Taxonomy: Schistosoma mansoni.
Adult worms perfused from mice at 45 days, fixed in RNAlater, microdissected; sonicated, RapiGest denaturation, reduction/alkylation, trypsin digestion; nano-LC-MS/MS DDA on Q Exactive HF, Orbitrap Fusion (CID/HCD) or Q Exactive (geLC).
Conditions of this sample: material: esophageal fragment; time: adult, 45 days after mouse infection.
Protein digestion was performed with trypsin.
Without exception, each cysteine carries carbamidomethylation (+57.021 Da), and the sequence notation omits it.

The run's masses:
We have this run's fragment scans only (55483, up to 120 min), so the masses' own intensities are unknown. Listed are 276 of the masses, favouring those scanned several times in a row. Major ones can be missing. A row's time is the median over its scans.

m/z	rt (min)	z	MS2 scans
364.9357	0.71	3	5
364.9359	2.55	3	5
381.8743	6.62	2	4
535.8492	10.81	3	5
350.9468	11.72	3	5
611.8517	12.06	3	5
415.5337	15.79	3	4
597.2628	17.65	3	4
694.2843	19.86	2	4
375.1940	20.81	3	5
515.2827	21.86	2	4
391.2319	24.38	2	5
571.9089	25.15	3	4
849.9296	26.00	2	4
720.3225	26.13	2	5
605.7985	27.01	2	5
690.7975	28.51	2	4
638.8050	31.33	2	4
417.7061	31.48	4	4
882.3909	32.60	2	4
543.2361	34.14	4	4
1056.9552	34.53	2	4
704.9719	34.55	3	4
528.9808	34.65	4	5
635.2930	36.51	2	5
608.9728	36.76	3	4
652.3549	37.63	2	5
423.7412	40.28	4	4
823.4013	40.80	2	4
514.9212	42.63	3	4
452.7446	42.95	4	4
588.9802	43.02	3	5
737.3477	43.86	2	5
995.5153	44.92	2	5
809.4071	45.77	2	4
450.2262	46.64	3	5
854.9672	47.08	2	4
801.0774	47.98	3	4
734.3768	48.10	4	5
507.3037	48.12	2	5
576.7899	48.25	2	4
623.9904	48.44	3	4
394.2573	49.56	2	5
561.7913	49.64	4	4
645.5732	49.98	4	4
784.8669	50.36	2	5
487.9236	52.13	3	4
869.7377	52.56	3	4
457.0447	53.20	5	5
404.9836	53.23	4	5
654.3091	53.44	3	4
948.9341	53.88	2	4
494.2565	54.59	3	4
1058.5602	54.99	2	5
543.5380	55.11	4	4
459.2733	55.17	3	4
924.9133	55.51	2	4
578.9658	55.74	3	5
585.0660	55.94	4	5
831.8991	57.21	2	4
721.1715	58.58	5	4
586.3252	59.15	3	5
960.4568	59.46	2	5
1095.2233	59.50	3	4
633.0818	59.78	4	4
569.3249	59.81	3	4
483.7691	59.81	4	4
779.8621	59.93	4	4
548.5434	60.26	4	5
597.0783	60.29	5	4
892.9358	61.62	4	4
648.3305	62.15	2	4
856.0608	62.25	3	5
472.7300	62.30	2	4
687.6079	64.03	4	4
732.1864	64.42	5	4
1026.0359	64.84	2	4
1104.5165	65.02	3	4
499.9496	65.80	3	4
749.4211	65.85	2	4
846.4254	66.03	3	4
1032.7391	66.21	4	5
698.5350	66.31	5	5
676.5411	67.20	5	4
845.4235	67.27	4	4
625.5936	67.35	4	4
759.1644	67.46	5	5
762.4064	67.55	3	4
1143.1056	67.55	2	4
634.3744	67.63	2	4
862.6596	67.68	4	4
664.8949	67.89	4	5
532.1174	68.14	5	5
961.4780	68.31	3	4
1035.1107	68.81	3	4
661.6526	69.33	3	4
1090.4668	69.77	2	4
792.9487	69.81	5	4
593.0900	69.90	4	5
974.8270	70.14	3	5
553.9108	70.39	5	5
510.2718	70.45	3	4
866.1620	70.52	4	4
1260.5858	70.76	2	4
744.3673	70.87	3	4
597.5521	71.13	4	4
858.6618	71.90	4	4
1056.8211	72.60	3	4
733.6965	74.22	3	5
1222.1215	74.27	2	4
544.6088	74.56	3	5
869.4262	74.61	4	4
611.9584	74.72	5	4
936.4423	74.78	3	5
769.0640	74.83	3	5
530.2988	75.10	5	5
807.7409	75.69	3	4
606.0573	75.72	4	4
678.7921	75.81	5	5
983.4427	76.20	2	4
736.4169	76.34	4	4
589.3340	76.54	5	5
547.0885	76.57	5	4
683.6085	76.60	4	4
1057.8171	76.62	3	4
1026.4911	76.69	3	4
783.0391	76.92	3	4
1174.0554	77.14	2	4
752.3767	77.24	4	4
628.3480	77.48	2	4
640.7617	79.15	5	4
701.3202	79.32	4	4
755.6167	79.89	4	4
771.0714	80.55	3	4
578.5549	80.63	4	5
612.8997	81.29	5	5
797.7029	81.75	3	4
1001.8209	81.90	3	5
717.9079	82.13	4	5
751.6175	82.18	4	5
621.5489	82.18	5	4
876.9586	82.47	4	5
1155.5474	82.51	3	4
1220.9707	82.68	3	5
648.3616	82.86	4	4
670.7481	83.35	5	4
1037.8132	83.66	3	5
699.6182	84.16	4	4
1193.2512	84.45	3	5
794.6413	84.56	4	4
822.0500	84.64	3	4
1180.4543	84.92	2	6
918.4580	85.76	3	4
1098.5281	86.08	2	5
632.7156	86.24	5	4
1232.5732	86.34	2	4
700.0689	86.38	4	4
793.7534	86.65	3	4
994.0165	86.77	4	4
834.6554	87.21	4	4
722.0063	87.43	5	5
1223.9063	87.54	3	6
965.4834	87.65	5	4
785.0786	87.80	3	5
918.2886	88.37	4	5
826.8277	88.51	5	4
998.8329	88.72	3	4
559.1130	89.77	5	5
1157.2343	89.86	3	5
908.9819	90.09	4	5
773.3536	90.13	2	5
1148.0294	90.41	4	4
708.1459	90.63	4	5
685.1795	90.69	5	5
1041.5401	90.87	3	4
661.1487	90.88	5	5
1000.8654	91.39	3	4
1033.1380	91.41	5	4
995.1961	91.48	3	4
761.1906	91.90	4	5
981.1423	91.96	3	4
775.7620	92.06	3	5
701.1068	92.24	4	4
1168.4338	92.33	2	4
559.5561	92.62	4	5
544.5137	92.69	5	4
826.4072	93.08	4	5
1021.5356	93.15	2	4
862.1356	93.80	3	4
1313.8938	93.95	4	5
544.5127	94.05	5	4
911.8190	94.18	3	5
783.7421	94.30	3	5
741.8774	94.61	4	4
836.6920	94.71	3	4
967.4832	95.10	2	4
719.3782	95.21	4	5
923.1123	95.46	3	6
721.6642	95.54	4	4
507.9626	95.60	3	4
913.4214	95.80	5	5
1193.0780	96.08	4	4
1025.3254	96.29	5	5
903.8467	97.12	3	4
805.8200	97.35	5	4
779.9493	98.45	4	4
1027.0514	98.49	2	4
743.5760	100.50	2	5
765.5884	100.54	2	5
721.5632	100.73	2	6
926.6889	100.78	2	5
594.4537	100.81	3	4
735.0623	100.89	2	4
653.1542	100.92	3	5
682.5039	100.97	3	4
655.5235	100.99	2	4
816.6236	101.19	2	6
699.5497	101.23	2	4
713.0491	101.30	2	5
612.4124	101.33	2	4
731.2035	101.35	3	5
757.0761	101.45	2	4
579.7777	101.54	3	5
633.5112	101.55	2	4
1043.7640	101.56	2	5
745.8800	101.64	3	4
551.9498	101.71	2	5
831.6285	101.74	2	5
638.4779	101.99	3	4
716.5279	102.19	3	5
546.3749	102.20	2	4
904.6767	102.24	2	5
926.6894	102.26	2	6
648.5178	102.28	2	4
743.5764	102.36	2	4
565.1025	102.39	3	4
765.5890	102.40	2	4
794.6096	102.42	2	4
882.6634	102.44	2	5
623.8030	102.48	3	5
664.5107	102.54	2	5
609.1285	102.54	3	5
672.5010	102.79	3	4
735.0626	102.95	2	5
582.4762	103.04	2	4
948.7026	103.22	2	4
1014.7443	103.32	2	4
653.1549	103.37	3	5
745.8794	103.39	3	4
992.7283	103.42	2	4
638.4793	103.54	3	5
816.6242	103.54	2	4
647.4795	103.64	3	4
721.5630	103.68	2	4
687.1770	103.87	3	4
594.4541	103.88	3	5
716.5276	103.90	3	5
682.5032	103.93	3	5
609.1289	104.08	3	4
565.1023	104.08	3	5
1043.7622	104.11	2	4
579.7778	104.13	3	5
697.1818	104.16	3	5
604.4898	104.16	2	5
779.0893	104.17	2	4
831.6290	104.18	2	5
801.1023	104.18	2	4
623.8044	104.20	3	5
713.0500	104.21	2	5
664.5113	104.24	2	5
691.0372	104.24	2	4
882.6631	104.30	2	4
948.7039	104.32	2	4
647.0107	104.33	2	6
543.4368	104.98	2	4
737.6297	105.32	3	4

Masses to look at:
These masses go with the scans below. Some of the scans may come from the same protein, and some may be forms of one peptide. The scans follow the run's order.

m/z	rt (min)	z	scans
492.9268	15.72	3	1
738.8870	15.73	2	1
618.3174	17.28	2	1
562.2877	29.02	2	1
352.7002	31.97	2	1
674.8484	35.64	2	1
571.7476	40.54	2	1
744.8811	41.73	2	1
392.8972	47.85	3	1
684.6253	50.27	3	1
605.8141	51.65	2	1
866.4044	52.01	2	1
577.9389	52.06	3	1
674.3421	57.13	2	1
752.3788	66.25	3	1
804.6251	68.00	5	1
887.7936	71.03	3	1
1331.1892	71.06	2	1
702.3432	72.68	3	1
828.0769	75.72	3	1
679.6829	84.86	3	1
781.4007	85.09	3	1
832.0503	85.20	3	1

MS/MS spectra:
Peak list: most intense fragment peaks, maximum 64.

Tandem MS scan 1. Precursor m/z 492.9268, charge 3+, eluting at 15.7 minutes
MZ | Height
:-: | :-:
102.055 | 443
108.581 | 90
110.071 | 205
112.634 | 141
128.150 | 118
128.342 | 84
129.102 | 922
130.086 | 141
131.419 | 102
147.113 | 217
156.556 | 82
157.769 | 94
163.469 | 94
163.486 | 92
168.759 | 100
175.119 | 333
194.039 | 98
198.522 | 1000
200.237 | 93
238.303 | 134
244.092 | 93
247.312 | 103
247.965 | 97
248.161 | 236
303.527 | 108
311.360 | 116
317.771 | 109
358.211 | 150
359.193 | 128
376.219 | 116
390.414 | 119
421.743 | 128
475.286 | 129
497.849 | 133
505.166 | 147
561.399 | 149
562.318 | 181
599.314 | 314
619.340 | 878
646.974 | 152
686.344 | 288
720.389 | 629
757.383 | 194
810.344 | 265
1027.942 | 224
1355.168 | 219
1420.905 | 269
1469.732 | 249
Assigned peaks: 147.113 (y1), 248.161 (y2), 376.219 (y3), 475.286 (y4), 562.318 (y5), 619.340 (y6), 720.389 (y7), 599.314 (b5), 686.344 (b6), 757.383 (b7), 129.102 (y1-H2O), 130.086 (y1-NH3), 358.211 (y3-H2O), 359.193 (y3-NH3), 102.055 (imm. E)
Top candidate: KVQNESATGSVQTK
Conf.: 99%

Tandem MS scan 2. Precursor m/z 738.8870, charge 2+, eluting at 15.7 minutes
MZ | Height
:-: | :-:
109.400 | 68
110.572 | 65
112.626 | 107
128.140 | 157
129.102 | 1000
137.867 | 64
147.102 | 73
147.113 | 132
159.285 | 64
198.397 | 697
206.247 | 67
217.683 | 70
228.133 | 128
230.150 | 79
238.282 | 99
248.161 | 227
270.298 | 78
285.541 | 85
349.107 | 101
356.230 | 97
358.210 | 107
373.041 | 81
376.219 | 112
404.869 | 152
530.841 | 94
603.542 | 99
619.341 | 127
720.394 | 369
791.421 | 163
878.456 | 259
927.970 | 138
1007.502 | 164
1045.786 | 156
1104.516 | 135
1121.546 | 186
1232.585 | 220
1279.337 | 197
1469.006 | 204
Same neutral mass as scan 1, at another charge and at about the same time. Shared peaks include scan 1's y1, y2, y3, y6 and y7.
Assigned peaks: 147.113 (y1), 248.161 (y2), 376.219 (y3), 619.341 (y6), 720.394 (y7), 791.421 (y8), 878.456 (y9), 1007.502 (y10), 1121.546 (y11), 356.230 (b3), 129.102 (y1-H2O), 230.150 (y2-H2O), 358.210 (y3-H2O), 1104.516 (y11-NH3), 1232.585 (y12-NH3)
Top candidate: KVQNESATGSVQTK
Conf.: 99%

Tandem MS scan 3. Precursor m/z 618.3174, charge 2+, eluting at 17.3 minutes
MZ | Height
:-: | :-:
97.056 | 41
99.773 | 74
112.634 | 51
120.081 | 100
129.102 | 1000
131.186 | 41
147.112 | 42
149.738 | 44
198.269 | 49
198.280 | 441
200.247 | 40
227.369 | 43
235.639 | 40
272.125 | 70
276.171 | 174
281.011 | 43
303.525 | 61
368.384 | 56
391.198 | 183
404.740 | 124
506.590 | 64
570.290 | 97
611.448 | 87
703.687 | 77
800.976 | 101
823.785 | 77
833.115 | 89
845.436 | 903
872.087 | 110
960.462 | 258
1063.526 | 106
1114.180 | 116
Assigned peaks: 147.112 (y1), 845.436 (y8), 276.171 (b2), 391.198 (b3), 129.102 (y1-H2O), 570.290 (PTADGK internal), 120.081 (imm. F)
Top candidate: FKDPTADGKEK
Conf.: 90%

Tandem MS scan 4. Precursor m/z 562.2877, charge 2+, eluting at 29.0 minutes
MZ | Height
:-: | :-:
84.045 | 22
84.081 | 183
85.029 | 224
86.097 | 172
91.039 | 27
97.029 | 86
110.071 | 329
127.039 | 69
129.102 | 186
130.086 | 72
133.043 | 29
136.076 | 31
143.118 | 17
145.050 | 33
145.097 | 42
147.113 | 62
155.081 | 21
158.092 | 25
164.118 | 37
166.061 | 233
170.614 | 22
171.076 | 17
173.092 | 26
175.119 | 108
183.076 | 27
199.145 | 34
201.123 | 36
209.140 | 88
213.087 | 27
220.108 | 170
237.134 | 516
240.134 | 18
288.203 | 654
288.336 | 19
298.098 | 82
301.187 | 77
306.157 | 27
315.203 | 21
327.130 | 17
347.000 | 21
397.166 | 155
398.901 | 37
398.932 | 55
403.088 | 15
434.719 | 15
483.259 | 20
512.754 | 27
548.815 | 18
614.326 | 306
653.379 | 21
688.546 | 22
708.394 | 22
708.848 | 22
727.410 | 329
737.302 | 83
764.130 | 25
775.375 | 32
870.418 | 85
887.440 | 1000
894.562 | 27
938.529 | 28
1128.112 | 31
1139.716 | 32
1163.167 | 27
Assigned peaks: 175.119 (y1), 288.203 (y2), 614.326 (y6), 727.410 (y7), 887.440 (y8), 512.754 (y9^2+), 237.134 (b2), 397.166 (b3), 158.092 (y1-NH3), 483.259 (y4-NH3), 870.418 (y8-NH3), 209.140 (a2), 155.081 (GP internal), 213.087 (PD internal), 298.098 (HC internal), 327.130 (GGPD internal), 86.097 (imm. L/I), 110.071 (imm. H), 133.043 (imm. C(cam))
Top candidate: VHCLGGPDLR
Conf.: 99%

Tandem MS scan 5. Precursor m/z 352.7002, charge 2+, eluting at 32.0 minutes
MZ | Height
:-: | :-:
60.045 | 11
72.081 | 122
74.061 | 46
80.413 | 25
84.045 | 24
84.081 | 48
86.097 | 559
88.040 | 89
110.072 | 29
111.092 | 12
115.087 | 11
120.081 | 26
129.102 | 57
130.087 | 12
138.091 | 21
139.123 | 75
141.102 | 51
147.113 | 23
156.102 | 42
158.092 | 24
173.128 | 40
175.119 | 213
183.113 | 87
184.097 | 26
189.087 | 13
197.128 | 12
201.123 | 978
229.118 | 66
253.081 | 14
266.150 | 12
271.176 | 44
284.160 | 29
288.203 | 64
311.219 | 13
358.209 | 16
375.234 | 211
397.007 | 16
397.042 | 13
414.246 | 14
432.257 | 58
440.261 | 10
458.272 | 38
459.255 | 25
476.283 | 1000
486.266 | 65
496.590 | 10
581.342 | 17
Assigned peaks: none
Top candidate: not identified

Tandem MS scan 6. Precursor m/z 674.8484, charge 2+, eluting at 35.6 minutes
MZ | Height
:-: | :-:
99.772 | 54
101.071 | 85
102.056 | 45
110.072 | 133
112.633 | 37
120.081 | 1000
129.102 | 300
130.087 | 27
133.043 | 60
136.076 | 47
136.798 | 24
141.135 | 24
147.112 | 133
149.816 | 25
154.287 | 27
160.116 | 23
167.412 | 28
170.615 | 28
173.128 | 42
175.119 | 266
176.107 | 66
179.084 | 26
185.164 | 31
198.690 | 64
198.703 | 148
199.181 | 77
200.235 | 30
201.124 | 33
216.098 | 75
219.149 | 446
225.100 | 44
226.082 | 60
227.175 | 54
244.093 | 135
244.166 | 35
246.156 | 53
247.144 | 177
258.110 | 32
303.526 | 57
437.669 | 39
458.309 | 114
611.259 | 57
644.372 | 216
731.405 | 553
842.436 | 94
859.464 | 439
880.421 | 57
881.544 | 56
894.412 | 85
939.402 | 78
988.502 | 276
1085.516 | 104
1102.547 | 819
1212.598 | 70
Assigned peaks: 175.119 (y1), 246.156 (y2), 458.309 (y4), 644.372 (y6), 731.405 (y7), 859.464 (y8), 988.502 (y9), 1102.547 (y10), 247.144 (b2), 842.436 (y8-NH3), 219.149 (a2), 216.098 (QS internal), 226.082 (NE-H2O internal), 244.093 (NE internal), 258.110 (EQ internal), 101.071 (imm. Q), 102.056 (imm. E), 120.081 (imm. F)
Top candidate: FVNEQSGELVAR
Conf.: 99%

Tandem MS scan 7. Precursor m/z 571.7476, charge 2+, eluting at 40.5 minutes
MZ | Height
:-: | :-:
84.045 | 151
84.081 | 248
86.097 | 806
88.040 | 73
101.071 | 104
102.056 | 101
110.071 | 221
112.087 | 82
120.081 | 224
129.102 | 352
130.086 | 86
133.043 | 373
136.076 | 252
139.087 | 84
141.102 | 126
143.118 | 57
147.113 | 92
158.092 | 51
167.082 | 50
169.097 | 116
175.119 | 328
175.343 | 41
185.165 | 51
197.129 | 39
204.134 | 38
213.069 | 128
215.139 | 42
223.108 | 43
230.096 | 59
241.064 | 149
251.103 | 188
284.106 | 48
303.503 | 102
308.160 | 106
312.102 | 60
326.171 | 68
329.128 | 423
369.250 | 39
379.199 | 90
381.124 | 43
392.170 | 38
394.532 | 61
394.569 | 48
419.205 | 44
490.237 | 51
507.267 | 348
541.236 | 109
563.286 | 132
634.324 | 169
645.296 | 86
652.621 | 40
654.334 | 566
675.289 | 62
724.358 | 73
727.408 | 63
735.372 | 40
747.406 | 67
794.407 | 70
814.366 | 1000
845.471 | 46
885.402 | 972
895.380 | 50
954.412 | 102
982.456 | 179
Assigned peaks: 175.119 (y1), 507.267 (y4), 654.334 (y5), 814.366 (y6), 885.402 (y7), 982.456 (y8), 329.128 (b3), 158.092 (y1-NH3), 419.205 (y3-NH3), 490.237 (y4-NH3), 133.043 (a1), 230.096 (a2), 141.102 (PA-CO internal), 169.097 (PA internal), 112.087 (imm. R-NH3), 120.081 (imm. F)
Top candidate: CPACFANFR
Conf.: 99%

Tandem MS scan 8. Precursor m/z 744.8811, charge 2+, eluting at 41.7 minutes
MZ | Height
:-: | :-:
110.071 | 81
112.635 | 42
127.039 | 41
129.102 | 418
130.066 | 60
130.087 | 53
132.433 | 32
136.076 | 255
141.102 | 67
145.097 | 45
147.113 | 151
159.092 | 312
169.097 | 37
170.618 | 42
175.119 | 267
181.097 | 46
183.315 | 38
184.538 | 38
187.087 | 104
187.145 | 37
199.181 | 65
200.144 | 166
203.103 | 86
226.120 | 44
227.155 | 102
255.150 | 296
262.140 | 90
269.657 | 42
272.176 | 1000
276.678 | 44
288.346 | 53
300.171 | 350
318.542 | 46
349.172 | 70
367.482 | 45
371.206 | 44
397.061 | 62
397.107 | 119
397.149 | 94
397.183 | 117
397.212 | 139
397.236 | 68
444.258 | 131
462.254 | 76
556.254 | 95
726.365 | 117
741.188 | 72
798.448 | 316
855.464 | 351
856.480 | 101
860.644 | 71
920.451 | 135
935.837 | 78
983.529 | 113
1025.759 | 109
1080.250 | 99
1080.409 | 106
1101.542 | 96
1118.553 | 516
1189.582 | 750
Assigned peaks: 147.113 (y1), 262.140 (y2), 349.172 (y3), 462.254 (y4), 726.365 (y6), 920.451 (y8), 1118.553 (y10), 1189.582 (y11), 300.171 (b2), 371.206 (b3), 129.102 (y1-H2O), 130.087 (y1-NH3), 1101.542 (y10-NH3), 272.176 (a2), 141.102 (AP-CO internal), 169.097 (AP internal), 556.254 (PTGHY internal), 110.071 (imm. H), 136.076 (imm. Y), 159.092 (imm. W)
Top candidate: WIAPTGHYTLSDK
Conf.: 99%

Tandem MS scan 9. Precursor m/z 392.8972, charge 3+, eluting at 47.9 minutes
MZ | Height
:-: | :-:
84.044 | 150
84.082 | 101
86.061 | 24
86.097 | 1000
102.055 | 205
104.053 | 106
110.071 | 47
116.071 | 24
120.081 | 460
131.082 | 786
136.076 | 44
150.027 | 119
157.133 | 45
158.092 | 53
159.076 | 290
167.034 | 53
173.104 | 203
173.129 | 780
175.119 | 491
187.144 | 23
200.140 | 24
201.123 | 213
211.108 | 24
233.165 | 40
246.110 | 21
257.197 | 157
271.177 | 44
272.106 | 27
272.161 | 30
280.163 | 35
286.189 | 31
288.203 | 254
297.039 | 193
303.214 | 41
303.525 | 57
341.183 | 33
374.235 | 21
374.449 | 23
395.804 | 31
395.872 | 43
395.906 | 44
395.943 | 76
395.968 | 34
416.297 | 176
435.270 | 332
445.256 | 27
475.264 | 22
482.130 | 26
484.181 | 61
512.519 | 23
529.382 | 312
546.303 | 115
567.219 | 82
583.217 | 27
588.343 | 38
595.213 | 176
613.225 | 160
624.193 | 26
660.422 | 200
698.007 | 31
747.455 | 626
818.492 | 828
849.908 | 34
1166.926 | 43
Assigned peaks: 175.119 (y1), 303.214 (y2), 416.297 (y3), 529.382 (y4), 660.422 (y5), 747.455 (y6), 374.235 (y6^2+), 818.492 (y7), 159.076 (b2), 246.110 (b3), 158.092 (y1-NH3), 286.189 (y2-NH3), 200.140 (y3-NH3^2+), 341.183 (b4-H2O), 131.082 (a2), 173.129 (SL-CO internal), 201.123 (SL internal), 272.161 (ASL internal), 84.082 (imm. K-NH3), 86.097 (imm. L/I), 104.053 (imm. M)
Top candidate: SASLASMLLKR
Conf.: 99%

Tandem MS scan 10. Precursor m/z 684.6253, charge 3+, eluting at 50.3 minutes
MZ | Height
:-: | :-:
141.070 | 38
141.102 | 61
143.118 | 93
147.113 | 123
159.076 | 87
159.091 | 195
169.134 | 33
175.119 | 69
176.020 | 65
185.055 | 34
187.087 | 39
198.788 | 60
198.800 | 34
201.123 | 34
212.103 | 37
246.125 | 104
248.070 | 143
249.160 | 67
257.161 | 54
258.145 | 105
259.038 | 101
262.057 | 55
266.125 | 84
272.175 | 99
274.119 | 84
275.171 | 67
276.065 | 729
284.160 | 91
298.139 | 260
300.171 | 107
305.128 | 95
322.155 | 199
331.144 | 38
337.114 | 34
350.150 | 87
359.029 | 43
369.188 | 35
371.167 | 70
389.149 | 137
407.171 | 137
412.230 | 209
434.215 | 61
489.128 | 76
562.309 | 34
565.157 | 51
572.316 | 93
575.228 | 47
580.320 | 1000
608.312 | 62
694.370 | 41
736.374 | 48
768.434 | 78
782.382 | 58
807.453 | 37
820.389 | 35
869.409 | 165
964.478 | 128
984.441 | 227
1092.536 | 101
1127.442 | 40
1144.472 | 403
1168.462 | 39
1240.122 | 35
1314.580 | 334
Assigned peaks: 147.113 (y1), 275.171 (y2), 412.230 (y3), 580.320 (y5), 782.382 (y7), 869.409 (y8), 984.441 (y9), 1144.472 (y10), 1314.580 (y12), 276.065 (b2), 389.149 (b3), 575.228 (b4), 257.161 (y2-H2O), 258.145 (y2-NH3), 1127.442 (y10-NH3), 248.070 (a2), 266.125 (HQ internal), 272.175 (IW-CO internal), 300.171 (IW internal), 322.155 (WY-CO internal), 331.144 (GIC internal), 350.150 (WY internal), 407.171 (WYG internal), 434.215 (PAHQ internal), 159.091 (imm. W)
Top candidate: DCIWYGICDSSDPAHQK
Conf.: 99%

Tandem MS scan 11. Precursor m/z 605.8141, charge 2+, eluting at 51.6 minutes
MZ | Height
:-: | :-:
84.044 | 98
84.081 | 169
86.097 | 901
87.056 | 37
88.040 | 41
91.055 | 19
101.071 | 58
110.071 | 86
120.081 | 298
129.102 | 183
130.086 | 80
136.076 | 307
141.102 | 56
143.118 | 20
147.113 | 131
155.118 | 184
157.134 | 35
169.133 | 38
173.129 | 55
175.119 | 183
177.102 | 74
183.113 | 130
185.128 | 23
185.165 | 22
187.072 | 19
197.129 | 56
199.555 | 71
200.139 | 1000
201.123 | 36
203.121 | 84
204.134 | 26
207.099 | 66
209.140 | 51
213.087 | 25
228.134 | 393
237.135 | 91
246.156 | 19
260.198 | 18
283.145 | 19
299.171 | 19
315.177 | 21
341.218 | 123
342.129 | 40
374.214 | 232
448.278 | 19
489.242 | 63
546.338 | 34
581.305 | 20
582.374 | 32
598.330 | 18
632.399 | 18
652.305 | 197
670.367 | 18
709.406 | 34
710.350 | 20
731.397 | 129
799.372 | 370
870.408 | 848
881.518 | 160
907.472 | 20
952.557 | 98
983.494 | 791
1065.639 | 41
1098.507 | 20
Assigned peaks: 175.119 (y1), 246.156 (y2), 374.214 (y3), 489.242 (y4), 652.305 (y5), 799.372 (y6), 870.408 (y7), 983.494 (y8), 228.134 (b2), 341.218 (b3), 87.056 (a1), 200.139 (a2), 157.134 (IA-CO internal), 185.128 (IA internal), 84.044 (imm. Q-NH3), 86.097 (imm. L/I), 88.040 (imm. D), 101.071 (imm. Q), 120.081 (imm. F), 136.076 (imm. Y)
Top candidate: NIIAFYDQAR
Conf.: 99%

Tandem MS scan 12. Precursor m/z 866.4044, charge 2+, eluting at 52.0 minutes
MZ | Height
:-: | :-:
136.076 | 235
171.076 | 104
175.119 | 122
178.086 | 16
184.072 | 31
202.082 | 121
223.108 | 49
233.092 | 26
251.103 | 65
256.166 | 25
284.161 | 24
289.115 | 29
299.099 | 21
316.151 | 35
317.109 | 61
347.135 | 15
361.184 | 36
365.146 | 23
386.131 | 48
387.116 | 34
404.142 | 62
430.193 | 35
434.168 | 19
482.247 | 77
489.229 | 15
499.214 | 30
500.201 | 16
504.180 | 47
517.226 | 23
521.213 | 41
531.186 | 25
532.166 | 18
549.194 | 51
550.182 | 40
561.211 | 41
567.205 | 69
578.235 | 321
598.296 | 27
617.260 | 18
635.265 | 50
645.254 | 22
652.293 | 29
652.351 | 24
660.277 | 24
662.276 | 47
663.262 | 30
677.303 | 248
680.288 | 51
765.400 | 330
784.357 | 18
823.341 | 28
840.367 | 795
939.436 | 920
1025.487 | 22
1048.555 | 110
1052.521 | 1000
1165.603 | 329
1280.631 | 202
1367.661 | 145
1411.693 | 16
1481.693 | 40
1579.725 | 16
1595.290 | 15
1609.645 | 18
Assigned peaks: 175.119 (y1), 361.184 (y3), 521.213 (y4), 578.235 (y5), 677.303 (y6), 840.367 (y7), 939.436 (y8), 1052.521 (y9), 1165.603 (y10), 1280.631 (y11), 1367.661 (y12), 1481.693 (y13), 251.103 (b2), 365.146 (b3), 567.205 (b5), 680.288 (b6), 561.211 (y5-NH3), 660.277 (y6-NH3), 823.341 (y7-NH3), 233.092 (b2-H2O), 347.135 (b3-H2O), 434.168 (b4-H2O), 549.194 (b5-H2O), 550.182 (b5-NH3), 662.276 (b6-H2O), 663.262 (b6-NH3), 223.108 (a2), 652.293 (a6), 184.072 (SN-H2O internal), 202.082 (SN internal), 289.115 (SNS internal), 299.099 (NSD-H2O internal), 316.151 (SDI internal), 317.109 (NSD internal), 404.142 (SNSD internal), 430.193 (NSDI internal), 136.076 (imm. Y)
Top candidate: YSNSDIIVYVGCGER
Conf.: 99%

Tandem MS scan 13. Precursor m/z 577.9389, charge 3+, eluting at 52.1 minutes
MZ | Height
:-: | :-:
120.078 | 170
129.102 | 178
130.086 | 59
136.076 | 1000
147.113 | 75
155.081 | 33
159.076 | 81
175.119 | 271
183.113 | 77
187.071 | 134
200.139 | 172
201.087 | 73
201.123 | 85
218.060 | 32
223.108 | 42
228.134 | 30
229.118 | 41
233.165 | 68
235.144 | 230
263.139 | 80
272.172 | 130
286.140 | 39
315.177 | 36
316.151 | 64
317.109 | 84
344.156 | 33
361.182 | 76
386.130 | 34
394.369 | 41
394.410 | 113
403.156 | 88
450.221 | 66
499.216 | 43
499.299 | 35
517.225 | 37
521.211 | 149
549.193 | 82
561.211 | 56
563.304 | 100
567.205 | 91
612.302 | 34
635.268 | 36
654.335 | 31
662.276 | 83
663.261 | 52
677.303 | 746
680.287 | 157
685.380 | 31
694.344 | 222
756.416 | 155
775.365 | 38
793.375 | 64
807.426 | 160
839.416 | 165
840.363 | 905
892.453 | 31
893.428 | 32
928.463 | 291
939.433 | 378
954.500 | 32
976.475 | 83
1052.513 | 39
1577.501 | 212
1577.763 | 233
Same neutral mass as scan 12, at another charge and at about the same time. Recurring here: that scan's b6, y1, y3, y4, y6, y7, y8 and y9.
Assigned peaks: 175.119 (y1), 361.182 (y3), 521.211 (y4), 677.303 (y6), 840.363 (y7), 939.433 (y8), 1052.513 (y9), 567.205 (b5), 680.287 (b6), 793.375 (b7), 892.453 (b8), 344.156 (y3-NH3), 561.211 (y5-NH3), 549.193 (b5-H2O), 662.276 (b6-H2O), 663.261 (b6-NH3), 775.365 (b7-H2O), 223.108 (a2), 159.076 (GE-CO internal), 187.071 (GE internal), 201.123 (DI-CO internal), 218.060 (GC internal), 229.118 (DI internal), 235.144 (VY-CO internal), 263.139 (VY internal), 316.151 (SDI internal), 317.109 (NSD internal), 136.076 (imm. Y)
Top candidate: YSNSDIIVYVGCGER
Conf.: 99%
Apparently also in the isolation window: EAFLMIDSTK/2 at m/z 577.79, with 147.113 (y1), 201.087 (b2), 450.221 (y4), 563.304 (y5), 694.344 (y6), 807.426 (y7), 954.500 (y8)

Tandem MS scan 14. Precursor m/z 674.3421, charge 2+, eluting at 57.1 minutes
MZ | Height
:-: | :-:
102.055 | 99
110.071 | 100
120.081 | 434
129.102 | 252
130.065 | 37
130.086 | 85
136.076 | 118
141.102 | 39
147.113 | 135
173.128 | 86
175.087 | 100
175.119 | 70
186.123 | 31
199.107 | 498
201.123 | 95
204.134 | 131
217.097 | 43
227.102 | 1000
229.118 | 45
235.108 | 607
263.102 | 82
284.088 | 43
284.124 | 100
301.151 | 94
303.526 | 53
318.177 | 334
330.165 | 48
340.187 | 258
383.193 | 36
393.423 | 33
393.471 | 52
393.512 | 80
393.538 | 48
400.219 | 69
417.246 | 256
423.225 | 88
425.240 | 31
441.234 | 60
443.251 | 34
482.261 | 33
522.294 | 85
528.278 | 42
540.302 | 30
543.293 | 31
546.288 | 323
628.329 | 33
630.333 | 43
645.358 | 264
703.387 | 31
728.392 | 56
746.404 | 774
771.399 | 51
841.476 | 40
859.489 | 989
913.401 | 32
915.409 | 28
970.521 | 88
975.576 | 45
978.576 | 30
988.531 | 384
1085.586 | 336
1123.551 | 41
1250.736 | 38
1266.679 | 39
Assigned peaks: 147.113 (y1), 204.134 (y2), 318.177 (y3), 417.246 (y4), 546.288 (y5), 645.358 (y6), 746.404 (y7), 859.489 (y8), 988.531 (y9), 1085.586 (y10), 543.293 (y10^2+), 263.102 (b2), 129.102 (y1-H2O), 130.086 (y1-NH3), 186.123 (y2-H2O), 301.151 (y3-NH3), 400.219 (y4-NH3), 528.278 (y5-H2O), 628.329 (y6-NH3), 728.392 (y7-H2O), 841.476 (y8-H2O), 970.521 (y9-H2O), 235.108 (a2), 173.128 (TV-CO internal), 199.107 (PE-CO internal), 201.123 (TV internal), 227.102 (PE internal), 229.118 (VE internal), 330.165 (TVE internal), 340.187 (PEL internal), 441.234 (PELT internal), 443.251 (ELTV internal), 540.302 (PELTV internal), 102.055 (imm. E), 120.081 (imm. F)
Top candidate: DFPELTVEVNGK
Conf.: 99%

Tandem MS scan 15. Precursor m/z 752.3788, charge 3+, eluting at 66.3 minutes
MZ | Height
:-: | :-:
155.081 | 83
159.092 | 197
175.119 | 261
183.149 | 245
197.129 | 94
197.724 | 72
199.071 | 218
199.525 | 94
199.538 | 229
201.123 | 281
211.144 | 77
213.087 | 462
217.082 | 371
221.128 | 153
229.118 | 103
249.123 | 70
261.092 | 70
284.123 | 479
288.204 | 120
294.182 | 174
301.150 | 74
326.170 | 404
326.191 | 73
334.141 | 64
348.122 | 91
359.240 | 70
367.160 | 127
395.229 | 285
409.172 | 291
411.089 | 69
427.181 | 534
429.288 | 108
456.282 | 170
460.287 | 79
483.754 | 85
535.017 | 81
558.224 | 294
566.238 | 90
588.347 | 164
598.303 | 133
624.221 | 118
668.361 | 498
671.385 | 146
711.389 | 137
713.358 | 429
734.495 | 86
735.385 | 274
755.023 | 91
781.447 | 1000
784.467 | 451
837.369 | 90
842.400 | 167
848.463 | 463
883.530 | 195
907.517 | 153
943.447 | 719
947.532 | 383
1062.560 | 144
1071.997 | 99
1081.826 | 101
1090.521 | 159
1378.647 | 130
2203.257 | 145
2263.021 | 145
Assigned peaks: 294.182 (y2), 395.229 (y3), 713.358 (y6), 842.400 (y7), 943.447 (y8), 1090.521 (y9), 456.282 (b4), 668.361 (b6), 781.447 (b7), 211.144 (b2-NH3), 326.170 (b3-NH3), 284.123 (PAD internal)
Top candidate: KVDLPDIPADTFTENGFTFK
Conf.: 90%

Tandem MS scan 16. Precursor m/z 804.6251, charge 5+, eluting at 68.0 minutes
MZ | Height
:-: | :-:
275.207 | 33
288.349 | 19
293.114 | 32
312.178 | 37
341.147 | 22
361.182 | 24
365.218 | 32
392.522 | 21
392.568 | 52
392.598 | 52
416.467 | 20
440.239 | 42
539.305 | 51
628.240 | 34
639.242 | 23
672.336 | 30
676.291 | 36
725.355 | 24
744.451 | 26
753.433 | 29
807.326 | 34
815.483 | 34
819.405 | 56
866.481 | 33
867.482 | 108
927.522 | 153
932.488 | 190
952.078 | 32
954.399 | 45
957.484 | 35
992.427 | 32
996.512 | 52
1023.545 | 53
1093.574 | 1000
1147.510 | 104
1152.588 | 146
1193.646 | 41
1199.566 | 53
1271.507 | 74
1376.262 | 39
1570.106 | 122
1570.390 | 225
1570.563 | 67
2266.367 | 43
Assigned peaks: 312.178 (y2), 440.239 (y3), 539.305 (y4), 753.433 (y6), 867.482 (y7), 996.512 (y8), 1093.574 (y9), 672.336 (b5), 819.405 (b6), 932.488 (b7), 341.147 (PEN internal)
Top candidate: KVEWEFIPTSGLKPGMHITGGDIYGIVPENTLVQHR
Conf.: 90%
Apparently also in the isolation window: TFADEERINQLEEQLKESTFMAEDADR/4 at m/z 804.62, with 361.182 (y3), 676.291 (y6), 807.326 (y7), 954.399 (y8)

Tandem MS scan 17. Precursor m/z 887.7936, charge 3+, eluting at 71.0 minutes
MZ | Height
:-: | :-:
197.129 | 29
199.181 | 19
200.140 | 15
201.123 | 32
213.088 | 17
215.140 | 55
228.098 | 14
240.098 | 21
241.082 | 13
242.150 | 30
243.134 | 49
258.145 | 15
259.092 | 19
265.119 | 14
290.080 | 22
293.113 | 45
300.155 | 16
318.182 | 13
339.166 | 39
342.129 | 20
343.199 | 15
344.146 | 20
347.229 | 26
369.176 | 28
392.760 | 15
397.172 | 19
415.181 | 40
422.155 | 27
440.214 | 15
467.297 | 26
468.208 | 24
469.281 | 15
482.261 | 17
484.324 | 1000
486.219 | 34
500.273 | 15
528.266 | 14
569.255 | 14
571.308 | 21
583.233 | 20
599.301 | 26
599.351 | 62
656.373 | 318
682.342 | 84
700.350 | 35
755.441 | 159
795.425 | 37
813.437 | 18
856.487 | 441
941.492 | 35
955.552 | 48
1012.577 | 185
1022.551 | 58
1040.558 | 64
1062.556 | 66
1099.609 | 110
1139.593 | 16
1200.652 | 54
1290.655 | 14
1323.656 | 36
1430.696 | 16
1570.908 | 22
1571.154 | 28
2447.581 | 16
Assigned peaks: 484.324 (y4), 599.351 (y5), 656.373 (y6), 755.441 (y7), 856.487 (y8), 955.552 (y9), 1012.577 (y10), 1099.609 (y11), 1200.652 (y12), 243.134 (b2), 300.155 (b3), 415.181 (b4), 528.266 (b5), 599.301 (b6), 700.350 (b7), 813.437 (b8), 941.492 (b9), 1040.558 (b10), 467.297 (y4-NH3), 469.281 (y9-H2O^2+), 397.172 (b4-H2O), 682.342 (b7-H2O), 795.425 (b8-H2O), 1022.551 (b10-H2O), 215.140 (a2), 500.273 (a5), 571.308 (a6), 197.129 (PV internal), 201.123 (VT internal), 213.088 (DP internal), 241.082 (EE-H2O internal), 242.150 (IQ internal), 258.145 (GVT internal), 259.092 (EE internal), 265.119 (YE-CO internal), 293.113 (YE internal), 343.199 (TIQ internal), 369.176 (VGDP internal), 422.155 (YEE internal)
Top candidate: LEGDLATIQVYEETSGVTVGDPVLR
Conf.: 99%

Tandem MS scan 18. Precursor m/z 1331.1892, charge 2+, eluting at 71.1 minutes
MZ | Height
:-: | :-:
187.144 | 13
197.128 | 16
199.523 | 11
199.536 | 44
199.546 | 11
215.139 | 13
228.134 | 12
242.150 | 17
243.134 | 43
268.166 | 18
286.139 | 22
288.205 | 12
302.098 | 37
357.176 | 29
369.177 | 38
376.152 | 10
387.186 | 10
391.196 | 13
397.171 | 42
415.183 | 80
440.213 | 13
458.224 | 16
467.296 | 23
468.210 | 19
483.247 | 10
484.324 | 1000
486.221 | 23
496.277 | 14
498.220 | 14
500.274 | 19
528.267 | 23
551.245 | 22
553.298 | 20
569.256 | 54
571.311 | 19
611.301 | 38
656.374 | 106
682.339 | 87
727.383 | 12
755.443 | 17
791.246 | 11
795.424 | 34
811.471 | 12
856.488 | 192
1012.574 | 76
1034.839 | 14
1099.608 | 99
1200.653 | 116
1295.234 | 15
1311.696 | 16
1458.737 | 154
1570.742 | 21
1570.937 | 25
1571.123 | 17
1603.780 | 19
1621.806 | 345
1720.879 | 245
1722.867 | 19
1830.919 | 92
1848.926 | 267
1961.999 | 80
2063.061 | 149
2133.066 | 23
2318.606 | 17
The same neutral mass as scan 17, at another charge and at about the same time. Shared peaks include scan 17's b5, y4, y6, y7, y8, y10, y11 and y12.
Assigned peaks: 288.205 (y2), 484.324 (y4), 656.374 (y6), 755.443 (y7), 856.488 (y8), 1012.574 (y10), 1099.608 (y11), 1200.653 (y12), 1458.737 (y14), 1621.806 (y15), 1720.879 (y16), 1848.926 (y17), 1961.999 (y18), 2063.061 (y19), 243.134 (b2), 415.183 (b4), 528.267 (b5), 467.296 (y4-NH3), 1311.696 (y13-H2O), 1603.780 (y15-H2O), 1830.919 (y17-H2O), 397.171 (b4-H2O), 682.339 (b7-H2O), 795.424 (b8-H2O), 215.139 (a2), 387.186 (a4), 500.274 (a5), 197.128 (PV internal), 228.134 (QV internal), 242.150 (IQ internal), 286.139 (GDL internal), 302.098 (EGD internal), 357.176 (GDLA internal), 369.177 (VGDP internal), 391.196 (QVY internal)
Top candidate: LEGDLATIQVYEETSGVTVGDPVLR
Conf.: 99%

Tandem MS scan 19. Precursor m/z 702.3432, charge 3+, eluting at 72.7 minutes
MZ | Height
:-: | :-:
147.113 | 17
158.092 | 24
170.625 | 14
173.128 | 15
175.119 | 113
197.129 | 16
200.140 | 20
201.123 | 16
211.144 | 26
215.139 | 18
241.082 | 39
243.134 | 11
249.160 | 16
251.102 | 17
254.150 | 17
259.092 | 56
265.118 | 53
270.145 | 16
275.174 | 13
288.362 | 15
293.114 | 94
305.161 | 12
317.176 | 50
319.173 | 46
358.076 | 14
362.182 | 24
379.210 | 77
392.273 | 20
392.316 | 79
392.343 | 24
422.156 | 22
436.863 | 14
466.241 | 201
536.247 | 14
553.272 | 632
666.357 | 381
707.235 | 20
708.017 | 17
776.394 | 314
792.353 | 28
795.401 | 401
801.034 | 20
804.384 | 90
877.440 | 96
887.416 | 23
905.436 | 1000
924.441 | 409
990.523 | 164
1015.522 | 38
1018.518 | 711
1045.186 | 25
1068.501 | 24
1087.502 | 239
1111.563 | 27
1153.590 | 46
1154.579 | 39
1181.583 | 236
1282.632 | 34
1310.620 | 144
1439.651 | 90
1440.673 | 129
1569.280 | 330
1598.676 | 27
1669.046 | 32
Assigned peaks: 175.119 (y1), 379.210 (y3), 466.241 (y4), 553.272 (y5), 666.357 (y6), 795.401 (y7), 924.441 (y8), 1087.502 (y9), 776.394 (b6), 905.436 (b7), 1018.518 (b8), 1181.583 (b9), 1310.620 (b10), 158.092 (y1-NH3), 305.161 (y2-NH3), 362.182 (y3-NH3), 536.247 (y5-NH3), 877.440 (a7), 990.523 (a8), 1153.590 (a9), 1282.632 (a10), 173.128 (IS-CO internal), 201.123 (IS internal), 215.139 (EL-CO internal), 241.082 (EE-H2O internal), 243.134 (EL internal), 259.092 (EE internal), 265.118 (YE-CO internal), 293.114 (YE internal), 422.156 (YEE internal)
Top candidate: ILRDYDELYEEISSGFR
Conf.: 99%

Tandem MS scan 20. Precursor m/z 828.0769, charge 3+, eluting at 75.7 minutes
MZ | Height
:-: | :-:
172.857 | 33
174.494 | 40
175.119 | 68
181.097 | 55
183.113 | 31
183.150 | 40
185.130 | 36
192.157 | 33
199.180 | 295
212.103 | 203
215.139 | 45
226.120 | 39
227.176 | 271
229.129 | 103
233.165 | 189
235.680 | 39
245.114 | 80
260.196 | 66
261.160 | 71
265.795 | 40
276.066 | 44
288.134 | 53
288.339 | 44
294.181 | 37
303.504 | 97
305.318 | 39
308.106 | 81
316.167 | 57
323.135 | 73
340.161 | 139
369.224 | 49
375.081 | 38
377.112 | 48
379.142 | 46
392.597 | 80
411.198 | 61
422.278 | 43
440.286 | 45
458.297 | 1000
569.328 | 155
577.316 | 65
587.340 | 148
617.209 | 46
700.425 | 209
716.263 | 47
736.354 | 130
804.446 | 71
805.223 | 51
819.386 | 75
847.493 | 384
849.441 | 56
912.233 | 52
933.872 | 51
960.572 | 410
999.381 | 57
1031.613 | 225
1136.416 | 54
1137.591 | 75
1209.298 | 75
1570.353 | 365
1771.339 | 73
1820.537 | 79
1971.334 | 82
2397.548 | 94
Assigned peaks: 260.196 (y2), 458.297 (y4), 587.340 (y5), 700.425 (y6), 847.493 (y7), 960.572 (y8), 1031.613 (y9), 227.176 (b2), 736.354 (b6), 440.286 (y4-H2O), 569.328 (y5-H2O), 819.386 (b7-H2O), 199.180 (a2), 185.130 (AL internal), 212.103 (PN internal), 215.139 (TI internal), 233.165 (LF-CO internal), 261.160 (LF internal), 276.066 (CD internal), 308.106 (FC internal), 340.161 (PNQ internal), 377.112 (TCD internal), 379.142 (FCA internal), 411.198 (PNQA internal)
Top candidate: LLFCAMTCDPNQALFIEPTIK
Conf.: 90%

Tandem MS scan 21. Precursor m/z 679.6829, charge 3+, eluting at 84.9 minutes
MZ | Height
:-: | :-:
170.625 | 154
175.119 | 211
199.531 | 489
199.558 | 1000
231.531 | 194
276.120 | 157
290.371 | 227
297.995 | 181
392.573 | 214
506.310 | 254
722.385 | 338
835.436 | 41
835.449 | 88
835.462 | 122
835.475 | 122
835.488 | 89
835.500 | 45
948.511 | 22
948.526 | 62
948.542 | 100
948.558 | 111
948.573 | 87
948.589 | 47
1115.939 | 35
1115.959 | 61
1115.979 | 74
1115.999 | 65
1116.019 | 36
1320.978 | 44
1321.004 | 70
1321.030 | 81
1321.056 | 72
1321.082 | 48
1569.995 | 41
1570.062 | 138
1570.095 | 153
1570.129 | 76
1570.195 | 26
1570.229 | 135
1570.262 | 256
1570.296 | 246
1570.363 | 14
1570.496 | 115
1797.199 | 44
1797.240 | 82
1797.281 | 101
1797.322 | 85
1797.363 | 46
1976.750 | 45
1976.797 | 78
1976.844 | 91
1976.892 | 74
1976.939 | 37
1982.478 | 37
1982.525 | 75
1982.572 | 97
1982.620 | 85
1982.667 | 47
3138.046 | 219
Assigned peaks: 175.119 (y1), 506.310 (y4), 722.385 (y6), 835.462 (y7), 948.558 (y8)
Top candidate: SAADACAIDTLLITDALFR
Conf.: 90%

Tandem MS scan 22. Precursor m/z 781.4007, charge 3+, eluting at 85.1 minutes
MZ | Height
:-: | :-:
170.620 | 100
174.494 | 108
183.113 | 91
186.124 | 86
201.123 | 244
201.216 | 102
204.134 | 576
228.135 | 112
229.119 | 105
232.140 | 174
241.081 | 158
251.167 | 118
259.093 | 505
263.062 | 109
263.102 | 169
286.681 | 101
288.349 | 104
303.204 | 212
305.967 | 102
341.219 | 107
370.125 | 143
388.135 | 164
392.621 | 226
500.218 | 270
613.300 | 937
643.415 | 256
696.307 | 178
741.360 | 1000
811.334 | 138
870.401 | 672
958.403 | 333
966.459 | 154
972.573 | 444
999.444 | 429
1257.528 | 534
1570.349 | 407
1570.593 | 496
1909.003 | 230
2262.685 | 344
Assigned peaks: 204.134 (y2), 303.204 (y3), 643.415 (y6), 972.573 (y9), 500.218 (b4), 613.300 (b5), 741.360 (b6), 870.401 (b7), 999.444 (b8), 1257.528 (b10), 186.124 (y2-H2O), 183.113 (LS-H2O internal), 201.123 (LS internal), 228.135 (VQ internal), 241.081 (EE-H2O internal), 259.093 (EE internal), 341.219 (IVQ internal), 370.125 (EEE-H2O internal), 388.135 (EEE internal)
Top candidate: M[Oxidation]QE[Dehydrated]ILQEEEELSEIVQLVGK
Conf.: 85%
Other possibilities: something else - 15%

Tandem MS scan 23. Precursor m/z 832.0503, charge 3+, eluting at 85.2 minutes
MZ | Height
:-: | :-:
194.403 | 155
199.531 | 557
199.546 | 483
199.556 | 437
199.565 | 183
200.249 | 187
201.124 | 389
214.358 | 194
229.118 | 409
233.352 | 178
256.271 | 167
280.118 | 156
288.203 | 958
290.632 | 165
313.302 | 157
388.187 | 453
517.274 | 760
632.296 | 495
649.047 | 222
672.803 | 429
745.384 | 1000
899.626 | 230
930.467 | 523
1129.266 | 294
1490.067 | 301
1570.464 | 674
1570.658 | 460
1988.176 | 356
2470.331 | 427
Assigned peaks: 288.203 (y2), 517.274 (y4), 632.296 (y5), 745.384 (y6), 930.467 (y8), 201.124 (b2)
Top candidate: LSMPTDSYMLDYFNALDNDLR
Conf.: 90%

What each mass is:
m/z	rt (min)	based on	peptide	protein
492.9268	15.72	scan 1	KVQNESATGSVQTK	Protein pelota homolog (A0A5K4FDV2)
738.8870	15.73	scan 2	KVQNESATGSVQTK	Protein pelota homolog (A0A5K4FDV2)
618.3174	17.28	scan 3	FKDPTADGKEK	H(+)-transporting two-sector ATPase (A0A3Q0KP48)
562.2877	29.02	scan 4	VHCLGGPDLR	H(+)-transporting two-sector ATPase (A0A3Q0KP48)
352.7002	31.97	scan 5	unassigned	-
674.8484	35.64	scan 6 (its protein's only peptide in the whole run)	FVNEQSGELVAR	4HBT domain-containing protein (A0A5K4F8N1) (rests on one peptide)
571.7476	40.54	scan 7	CPACFANFR	Niemann-pick C1 (NPC1) (A0A3Q0KEP8)
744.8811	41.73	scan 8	WIAPTGHYTLSDK	H(+)-transporting two-sector ATPase (A0A3Q0KP48)
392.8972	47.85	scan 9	SASLASMLLKR	Niemann-pick C1 (NPC1) (A0A3Q0KEP8)
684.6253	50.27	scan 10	DCIWYGICDSSDPAHQK	Niemann-pick C1 (NPC1) (A0A3Q0KEP8)
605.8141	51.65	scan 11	NIIAFYDQAR	H(+)-transporting two-sector ATPase (A0A3Q0KP48)
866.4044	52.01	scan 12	YSNSDIIVYVGCGER	H(+)-transporting two-sector ATPase (A0A3Q0KP48)
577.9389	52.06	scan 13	YSNSDIIVYVGCGER	H(+)-transporting two-sector ATPase (A0A3Q0KP48)
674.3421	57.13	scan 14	DFPELTVEVNGK	H(+)-transporting two-sector ATPase (A0A3Q0KP48)
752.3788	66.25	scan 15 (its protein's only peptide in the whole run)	KVDLPDIPADTFTENGFTFK	DHFR (rests on one peptide)
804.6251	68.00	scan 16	KVEWEFIPTSGLKPGMHITGGDIYGIVPENTLVQHR	H(+)-transporting two-sector ATPase (A0A3Q0KP48)
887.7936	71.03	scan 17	LEGDLATIQVYEETSGVTVGDPVLR	H(+)-transporting two-sector ATPase (A0A3Q0KP48)
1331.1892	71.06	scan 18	LEGDLATIQVYEETSGVTVGDPVLR	H(+)-transporting two-sector ATPase (A0A3Q0KP48)
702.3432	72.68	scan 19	ILRDYDELYEEISSGFR	H(+)-transporting two-sector ATPase (A0A3Q0KP48)
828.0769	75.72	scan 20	LLFCAMTCDPNQALFIEPTIK	Niemann-pick C1 (NPC1) (A0A3Q0KEP8)
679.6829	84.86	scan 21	SAADACAIDTLLITDALFR	Protein pelota homolog (A0A5K4FDV2)
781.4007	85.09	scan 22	M[Oxidation]QE[Dehydrated]ILQEEEELSEIVQLVGK	H(+)-transporting two-sector ATPase (A0A3Q0KP48)
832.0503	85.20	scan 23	LSMPTDSYMLDYFNALDNDLR	Niemann-pick C1 (NPC1) (A0A3Q0KEP8)

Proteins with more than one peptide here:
- Scans 1, 2 and 21: 2 peptides of Protein pelota homolog (A0A5K4FDV2). These scans cover residues 46-59 and 302-320 of its 388 residues.
- Scans 3, 4, 8, 11, 12, 13, 14, 16, 17, 18, 19 and 22: 10 peptides of H(+)-transporting two-sector ATPase (A0A3Q0KP48). These scans cover residues 58-82, 131-166, 179-191, 267-281, 291-302, 393-402, 481-500, 545-554 and 588-615 of its 620 residues.
- Scans 7, 9, 10, 20 and 23: 5 peptides of Niemann-pick C1 (NPC1) (A0A3Q0KEP8). These scans cover residues 23-39, 85-125 and 1009-1029 of its 1439 residues.